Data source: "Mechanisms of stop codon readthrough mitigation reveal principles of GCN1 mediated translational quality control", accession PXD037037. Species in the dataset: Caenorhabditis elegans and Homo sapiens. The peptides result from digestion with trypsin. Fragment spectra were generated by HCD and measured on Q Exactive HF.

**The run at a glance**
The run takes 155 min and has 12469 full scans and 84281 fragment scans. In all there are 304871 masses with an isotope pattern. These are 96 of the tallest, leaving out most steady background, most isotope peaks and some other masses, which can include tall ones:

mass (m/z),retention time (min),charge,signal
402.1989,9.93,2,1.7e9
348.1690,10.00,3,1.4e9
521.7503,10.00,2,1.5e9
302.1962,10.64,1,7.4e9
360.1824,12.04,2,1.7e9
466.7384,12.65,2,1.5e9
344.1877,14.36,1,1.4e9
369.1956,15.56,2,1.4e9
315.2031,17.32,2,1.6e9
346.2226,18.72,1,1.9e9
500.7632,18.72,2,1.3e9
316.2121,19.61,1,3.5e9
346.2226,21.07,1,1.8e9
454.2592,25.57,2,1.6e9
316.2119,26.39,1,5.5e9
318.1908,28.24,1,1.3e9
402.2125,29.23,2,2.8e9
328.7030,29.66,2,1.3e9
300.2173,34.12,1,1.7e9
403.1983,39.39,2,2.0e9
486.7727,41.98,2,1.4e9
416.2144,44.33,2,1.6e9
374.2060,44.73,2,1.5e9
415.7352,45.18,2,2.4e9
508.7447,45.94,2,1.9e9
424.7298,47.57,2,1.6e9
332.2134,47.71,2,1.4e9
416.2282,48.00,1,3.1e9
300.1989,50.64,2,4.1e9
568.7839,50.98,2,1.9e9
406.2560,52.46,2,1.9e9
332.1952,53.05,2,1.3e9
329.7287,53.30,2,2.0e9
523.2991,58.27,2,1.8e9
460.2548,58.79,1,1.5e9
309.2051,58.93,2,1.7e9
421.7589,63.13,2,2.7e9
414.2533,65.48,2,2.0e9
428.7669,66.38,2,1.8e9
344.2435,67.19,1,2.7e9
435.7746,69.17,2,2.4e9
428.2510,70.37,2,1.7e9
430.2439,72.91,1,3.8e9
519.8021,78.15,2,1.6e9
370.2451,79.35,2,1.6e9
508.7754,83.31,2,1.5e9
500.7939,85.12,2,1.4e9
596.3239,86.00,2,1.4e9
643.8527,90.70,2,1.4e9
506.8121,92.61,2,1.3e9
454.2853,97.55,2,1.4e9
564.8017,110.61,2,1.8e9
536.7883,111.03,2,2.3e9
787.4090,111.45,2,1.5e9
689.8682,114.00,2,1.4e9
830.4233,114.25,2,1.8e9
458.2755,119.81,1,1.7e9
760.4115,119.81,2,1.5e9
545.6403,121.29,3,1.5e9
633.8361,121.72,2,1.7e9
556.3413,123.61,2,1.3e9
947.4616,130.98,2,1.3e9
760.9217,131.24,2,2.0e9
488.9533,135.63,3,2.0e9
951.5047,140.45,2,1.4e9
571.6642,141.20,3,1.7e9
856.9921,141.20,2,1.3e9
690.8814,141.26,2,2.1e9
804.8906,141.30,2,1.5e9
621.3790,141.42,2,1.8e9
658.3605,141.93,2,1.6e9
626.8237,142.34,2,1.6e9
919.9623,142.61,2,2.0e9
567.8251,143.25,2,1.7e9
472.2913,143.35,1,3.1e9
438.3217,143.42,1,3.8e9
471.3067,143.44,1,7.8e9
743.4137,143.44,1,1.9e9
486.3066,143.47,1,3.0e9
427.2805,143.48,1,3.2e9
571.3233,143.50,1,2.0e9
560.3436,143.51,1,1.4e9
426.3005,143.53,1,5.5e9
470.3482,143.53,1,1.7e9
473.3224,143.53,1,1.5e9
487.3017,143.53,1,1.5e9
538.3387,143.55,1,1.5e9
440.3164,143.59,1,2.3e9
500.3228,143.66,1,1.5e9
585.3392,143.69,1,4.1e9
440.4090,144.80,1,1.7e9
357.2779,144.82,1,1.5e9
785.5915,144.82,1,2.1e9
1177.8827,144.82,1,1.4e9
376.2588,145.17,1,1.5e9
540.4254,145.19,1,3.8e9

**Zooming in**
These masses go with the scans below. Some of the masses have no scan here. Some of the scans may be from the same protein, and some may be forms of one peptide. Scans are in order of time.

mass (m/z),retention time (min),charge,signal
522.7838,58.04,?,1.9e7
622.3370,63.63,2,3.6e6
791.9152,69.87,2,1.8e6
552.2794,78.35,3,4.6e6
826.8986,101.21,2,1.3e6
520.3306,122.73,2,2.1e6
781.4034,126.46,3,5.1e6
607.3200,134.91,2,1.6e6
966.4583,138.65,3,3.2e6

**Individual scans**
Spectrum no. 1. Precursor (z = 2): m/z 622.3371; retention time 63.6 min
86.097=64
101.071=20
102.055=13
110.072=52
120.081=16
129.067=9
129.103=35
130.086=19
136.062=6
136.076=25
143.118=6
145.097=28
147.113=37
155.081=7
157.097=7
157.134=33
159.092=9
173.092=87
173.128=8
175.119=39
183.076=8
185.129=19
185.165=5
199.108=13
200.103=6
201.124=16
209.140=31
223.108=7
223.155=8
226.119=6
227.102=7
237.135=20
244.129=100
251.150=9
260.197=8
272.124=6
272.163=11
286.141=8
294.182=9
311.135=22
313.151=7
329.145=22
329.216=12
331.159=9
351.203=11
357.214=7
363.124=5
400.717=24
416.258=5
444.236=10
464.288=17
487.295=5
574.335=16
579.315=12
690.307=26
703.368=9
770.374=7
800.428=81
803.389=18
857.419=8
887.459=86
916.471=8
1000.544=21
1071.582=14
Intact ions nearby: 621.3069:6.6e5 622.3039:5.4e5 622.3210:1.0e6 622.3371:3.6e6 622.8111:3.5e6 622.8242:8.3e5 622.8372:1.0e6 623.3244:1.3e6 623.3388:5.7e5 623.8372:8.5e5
Putative IDs: {"TAAISPESAAAVR": 0.99}
Assignments:
ion	m/z
b3	244.129
b2	173.092
y9	887.459
y8	800.428
imm. L/I	86.097
y1	175.119
int(AI-CO)	157.134
a2	145.097
y8(2+)	400.717
y10	1000.544
int(AI)	185.129
y6	574.335
int(IS)	201.124
y11	1071.582
int(PE-CO)	199.108
imm. E	102.055
a4	329.216
int(AIS)	272.163
y9(2+)	444.236
y7	703.368
int(IS-CO)	173.128
int(PE)	227.102
b2-H2O	155.081
b4	357.214
b3-H2O	226.119
y4	416.258
y5	487.295
Probably co-isolated: EAQLLAEEADR [z=2] - b3 329.145, y6 690.307, y7 803.389, y8 916.471

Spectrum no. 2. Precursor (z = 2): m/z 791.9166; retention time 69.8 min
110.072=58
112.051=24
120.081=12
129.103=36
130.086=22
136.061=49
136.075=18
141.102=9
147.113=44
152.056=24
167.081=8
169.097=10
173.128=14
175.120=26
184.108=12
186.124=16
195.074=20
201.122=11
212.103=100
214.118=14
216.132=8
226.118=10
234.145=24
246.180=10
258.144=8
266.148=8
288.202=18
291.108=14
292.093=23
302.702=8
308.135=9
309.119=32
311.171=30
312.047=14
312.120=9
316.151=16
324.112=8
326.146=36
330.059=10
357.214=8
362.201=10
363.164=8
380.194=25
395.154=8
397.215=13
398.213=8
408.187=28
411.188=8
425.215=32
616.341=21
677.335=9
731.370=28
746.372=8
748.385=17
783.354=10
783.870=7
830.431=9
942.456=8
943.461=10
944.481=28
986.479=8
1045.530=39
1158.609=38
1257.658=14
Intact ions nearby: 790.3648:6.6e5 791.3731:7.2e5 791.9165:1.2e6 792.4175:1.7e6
Putative IDs: {"NPNVLTNVDNQQVK": 0.99}
Assignments:
ion	m/z
b2	212.103
y1	147.113
y9	1045.530
y10	1158.609
b3	326.146
y1-H2O	129.103
b4	425.215
b3-NH3	309.119
int(PNV)	311.171
b4-NH3	408.187
y8	944.481
y6	731.370
y1-NH3	130.086
y5	616.341
b2-NH3	195.074
int(NV-CO)	186.124
int(NV)	214.118
a2	184.108
y2	246.180
b3-H2O	308.135
y7	830.431
y3-NH3	357.214

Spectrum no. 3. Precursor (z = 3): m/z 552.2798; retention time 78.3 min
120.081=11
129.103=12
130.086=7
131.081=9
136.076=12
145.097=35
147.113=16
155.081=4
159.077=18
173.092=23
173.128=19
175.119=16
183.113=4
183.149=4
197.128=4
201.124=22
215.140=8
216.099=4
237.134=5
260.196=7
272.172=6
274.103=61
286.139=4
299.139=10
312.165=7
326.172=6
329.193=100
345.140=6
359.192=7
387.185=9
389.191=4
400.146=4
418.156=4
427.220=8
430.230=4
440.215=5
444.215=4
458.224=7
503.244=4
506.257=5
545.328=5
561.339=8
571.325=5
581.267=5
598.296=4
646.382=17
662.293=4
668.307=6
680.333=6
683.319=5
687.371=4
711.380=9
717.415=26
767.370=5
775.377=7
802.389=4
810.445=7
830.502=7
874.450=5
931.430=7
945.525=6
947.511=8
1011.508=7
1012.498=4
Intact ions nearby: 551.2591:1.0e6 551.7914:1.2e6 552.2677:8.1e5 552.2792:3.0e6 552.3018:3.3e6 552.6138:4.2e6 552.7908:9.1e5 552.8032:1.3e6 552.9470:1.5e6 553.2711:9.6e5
Putative IDs: {"LSDTNIHVLM(+15.99)ADPGR": 0.99}
Assignments:
ion	m/z
y3	329.193
b2	201.124
a2	173.128
y1	175.119
y7-CH4SO	711.380
y9-CH4SO	947.511
y9	1011.508
y7	775.377
y3-NH3	312.165
y8-CH4SO	810.445
y9(2+)	506.257
y8	874.450
y6	662.293
b2-H2O	183.113
int(SDTN)	418.156
y6-CH4SO	598.296

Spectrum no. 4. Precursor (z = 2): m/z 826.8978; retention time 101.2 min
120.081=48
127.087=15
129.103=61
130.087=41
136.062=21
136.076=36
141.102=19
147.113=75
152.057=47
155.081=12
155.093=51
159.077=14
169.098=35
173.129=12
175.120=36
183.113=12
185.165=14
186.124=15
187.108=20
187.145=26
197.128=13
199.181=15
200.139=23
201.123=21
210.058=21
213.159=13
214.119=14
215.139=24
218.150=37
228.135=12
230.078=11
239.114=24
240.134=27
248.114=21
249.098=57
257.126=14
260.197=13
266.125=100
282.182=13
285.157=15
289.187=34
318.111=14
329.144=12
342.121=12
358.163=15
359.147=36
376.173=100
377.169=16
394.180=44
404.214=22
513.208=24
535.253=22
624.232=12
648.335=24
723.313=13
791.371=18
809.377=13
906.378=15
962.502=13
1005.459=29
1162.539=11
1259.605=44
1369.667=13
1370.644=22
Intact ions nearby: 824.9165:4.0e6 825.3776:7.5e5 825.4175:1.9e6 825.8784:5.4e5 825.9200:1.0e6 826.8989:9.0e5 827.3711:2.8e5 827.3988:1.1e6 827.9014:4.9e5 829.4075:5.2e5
Putative IDs: {"HQQPWNDVIMDAAK": 0.99}
Assignments:
ion	m/z
b2	266.125
b3-H2O	376.173
y1	147.113
y1-H2O	129.103
b2-NH3	249.098
b3	394.180
y11	1259.605
y1-NH3	130.087
y2	218.150
y3	289.187
b8	1005.459
y6	648.335
int(PWND)	513.208
y2-H2O	200.139
y12-NH3	1370.644
y5	535.253
y4	404.214
b2-H2O	248.114
y2-NH3	201.123
b6	791.371
b7	906.378
int(QQ)	257.126
int(VI-CO)	185.165
int(MDA)	318.111
y12-H2O	1369.667
int(VI)	213.159
int(NDV)	329.144
int(ND)	230.078
y10	1162.539

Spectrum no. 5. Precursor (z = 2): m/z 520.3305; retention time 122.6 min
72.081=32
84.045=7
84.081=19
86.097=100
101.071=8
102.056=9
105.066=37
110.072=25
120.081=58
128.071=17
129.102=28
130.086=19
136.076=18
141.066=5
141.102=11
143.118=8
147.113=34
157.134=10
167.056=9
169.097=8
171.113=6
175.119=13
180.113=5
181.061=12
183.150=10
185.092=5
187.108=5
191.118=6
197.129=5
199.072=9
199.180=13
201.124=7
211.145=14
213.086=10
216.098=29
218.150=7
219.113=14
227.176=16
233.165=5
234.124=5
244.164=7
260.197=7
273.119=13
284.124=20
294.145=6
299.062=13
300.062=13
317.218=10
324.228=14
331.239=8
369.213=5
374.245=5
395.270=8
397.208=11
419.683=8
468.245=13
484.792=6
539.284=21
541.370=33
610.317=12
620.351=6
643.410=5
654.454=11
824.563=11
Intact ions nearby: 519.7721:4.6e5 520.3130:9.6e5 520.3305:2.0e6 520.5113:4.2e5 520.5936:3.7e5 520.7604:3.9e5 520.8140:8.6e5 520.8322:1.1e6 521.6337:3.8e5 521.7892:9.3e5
Putative IDs: {"SQGIIPLLAK": 0.95}
Assignments:
ion	m/z
imm. L/I	86.097
y1	147.113
y5	541.370
b2	216.098
y1-H2O	129.102
imm. K-NH3	84.081
y1-NH3	130.086
int(IIP)	324.228
b3	273.119
y8	824.563
y6	654.454
b2-NH3	199.072
y3	331.239
imm. Q	101.071
y2	218.150
imm. Q-NH3	84.045
y2-NH3	201.124

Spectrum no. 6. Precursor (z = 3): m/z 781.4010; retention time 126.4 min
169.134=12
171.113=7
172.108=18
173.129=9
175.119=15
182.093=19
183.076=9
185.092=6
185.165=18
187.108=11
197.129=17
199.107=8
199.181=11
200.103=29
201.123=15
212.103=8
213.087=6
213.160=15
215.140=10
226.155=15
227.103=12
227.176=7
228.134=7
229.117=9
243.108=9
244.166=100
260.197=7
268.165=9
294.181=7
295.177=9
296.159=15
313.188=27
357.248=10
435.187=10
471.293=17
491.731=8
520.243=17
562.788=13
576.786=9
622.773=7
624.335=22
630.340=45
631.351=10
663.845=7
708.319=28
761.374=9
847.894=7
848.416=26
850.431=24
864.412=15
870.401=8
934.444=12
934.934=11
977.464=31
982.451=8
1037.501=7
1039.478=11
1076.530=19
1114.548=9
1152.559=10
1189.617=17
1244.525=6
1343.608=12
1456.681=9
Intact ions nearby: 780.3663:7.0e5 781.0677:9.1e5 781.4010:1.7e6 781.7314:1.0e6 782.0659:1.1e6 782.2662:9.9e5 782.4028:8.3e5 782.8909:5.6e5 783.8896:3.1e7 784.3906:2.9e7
Putative IDs: {"LGPNENEREIIVESMPVQMR as its M+1 isotope": 0.90}
Assignments:
ion	m/z
y5	630.340
y8	977.464
y7	848.416
y14-NH3(2+)	850.431
b11-H2O(2+)	624.335
y9	1076.530
y10	1189.617
b9(2+)	520.243
y1	175.119
b9	1039.478
b10	1152.559
b3	268.165
b10(2+)	576.786
y19(2+)	1114.548
y6	761.374
b2	171.113
b15-NH3(2+)	847.894
y17(2+)	1037.501

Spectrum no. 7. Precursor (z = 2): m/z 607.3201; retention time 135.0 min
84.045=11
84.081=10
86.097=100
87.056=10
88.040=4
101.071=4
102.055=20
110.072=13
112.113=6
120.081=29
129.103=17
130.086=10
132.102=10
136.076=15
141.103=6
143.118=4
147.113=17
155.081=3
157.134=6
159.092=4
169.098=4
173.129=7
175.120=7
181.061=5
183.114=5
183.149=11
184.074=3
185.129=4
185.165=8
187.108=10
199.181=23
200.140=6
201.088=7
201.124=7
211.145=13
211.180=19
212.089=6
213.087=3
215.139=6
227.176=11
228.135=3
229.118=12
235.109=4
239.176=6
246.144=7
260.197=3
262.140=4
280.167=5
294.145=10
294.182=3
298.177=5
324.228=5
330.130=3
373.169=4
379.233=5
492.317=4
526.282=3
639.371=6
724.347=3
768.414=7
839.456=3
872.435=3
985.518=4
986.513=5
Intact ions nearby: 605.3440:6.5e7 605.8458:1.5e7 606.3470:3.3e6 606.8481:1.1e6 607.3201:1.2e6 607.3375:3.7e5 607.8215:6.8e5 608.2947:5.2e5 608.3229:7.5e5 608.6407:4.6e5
Putative IDs: {"LPISVEEAENL": 0.99}
Assignments:
ion	m/z
imm. L/I	86.097
imm. E	102.055
b2	211.145
y2-NH3	229.118
a2	183.149
imm. E-H2O	84.045
imm. N	87.056
y1	132.102
y2	246.144
b7	768.414
b6	639.371
int(PIS-H2O)	280.167
b3	324.228
int(PIS)	298.177
b5-H2O	492.317
b8	839.456
y2-H2O	228.135
int(EEA)	330.130

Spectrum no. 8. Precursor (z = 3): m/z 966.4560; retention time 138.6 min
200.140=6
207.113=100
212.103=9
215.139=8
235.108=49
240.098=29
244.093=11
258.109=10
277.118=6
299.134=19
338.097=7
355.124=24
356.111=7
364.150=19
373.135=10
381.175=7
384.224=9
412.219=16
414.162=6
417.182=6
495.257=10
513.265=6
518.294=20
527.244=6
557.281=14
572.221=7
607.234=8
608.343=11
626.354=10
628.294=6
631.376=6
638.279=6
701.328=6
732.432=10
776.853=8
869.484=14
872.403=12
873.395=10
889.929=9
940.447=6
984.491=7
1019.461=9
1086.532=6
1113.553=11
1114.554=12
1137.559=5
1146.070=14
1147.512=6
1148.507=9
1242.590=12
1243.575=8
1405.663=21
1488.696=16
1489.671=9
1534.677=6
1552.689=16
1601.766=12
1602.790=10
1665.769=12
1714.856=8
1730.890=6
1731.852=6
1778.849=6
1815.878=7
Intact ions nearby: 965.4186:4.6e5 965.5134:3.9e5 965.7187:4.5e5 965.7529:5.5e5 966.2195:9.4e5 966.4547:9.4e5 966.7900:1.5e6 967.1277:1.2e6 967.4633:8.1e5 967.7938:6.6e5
Putative IDs: {"SFEQDPSNLTLIM(+15.99)YEEDHTIGNSIK": 0.99}
Assignments:
ion	m/z
a2	207.113
b2	235.108
int(EQ-H2O)	240.098
int(EQD-H2O)	355.124
y12	1405.663
y5	518.294
int(PSN)	299.134
b3	364.150
y13-CH4SO	1488.696
y13	1552.689
int(PSNL)	412.219
y20(2+)	1146.070
y10(2+)	557.281
y8	869.484
y14	1665.769
y10+i	1114.554
y11	1242.590
y10	1113.553
int(QD)	244.093
int(EQD)	373.135
y7	732.432
int(PSNLTL)	626.354
int(EQ)	258.109
y15(2+)	889.929
b5	607.234
y13(2+)	776.853
y15-CH4SO	1714.856
int(LT)	215.139
y6	631.376
y16(2+)	940.447
int(PSNLT)	513.265
y15	1778.849
int(DPSN)	414.162
y13-H2O	1534.677
int(FE)	277.118
y20-NH3(2+)	1137.559

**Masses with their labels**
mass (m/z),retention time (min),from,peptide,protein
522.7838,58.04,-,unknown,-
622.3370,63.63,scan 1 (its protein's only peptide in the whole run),TAAISPESAAAVR,BPTI/Kunitz inhibitor domain-containing protein (P91415) (rests on one peptide)
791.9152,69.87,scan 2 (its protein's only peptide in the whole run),NPNVLTNVDNQQVK,dve-1 (rests on one peptide)
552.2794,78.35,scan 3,LSDTNIHVLM(+15.99)ADPGR,dhs-24
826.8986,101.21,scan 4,HQQPWNDVIMDAAK,dhs-24
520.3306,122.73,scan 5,SQGIIPLLAK,Titin-like (Q20007)
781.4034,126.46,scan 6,LGPNENEREIIVESMPVQMR as its M+1 isotope,adr-1
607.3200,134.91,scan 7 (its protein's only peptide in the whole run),LPISVEEAENL,samt-1 (rests on one peptide)
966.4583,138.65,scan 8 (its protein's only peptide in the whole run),SFEQDPSNLTLIM(+15.99)YEEDHTIGNSIK,rpac-19 (rests on one peptide)

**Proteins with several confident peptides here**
- Scans 3 and 4: 2 peptides of Retinol dehydrogenase 13 (dhs-24, Q9U1Y6). These scans cover residues 235-249 and 311-324 of its 384 residues.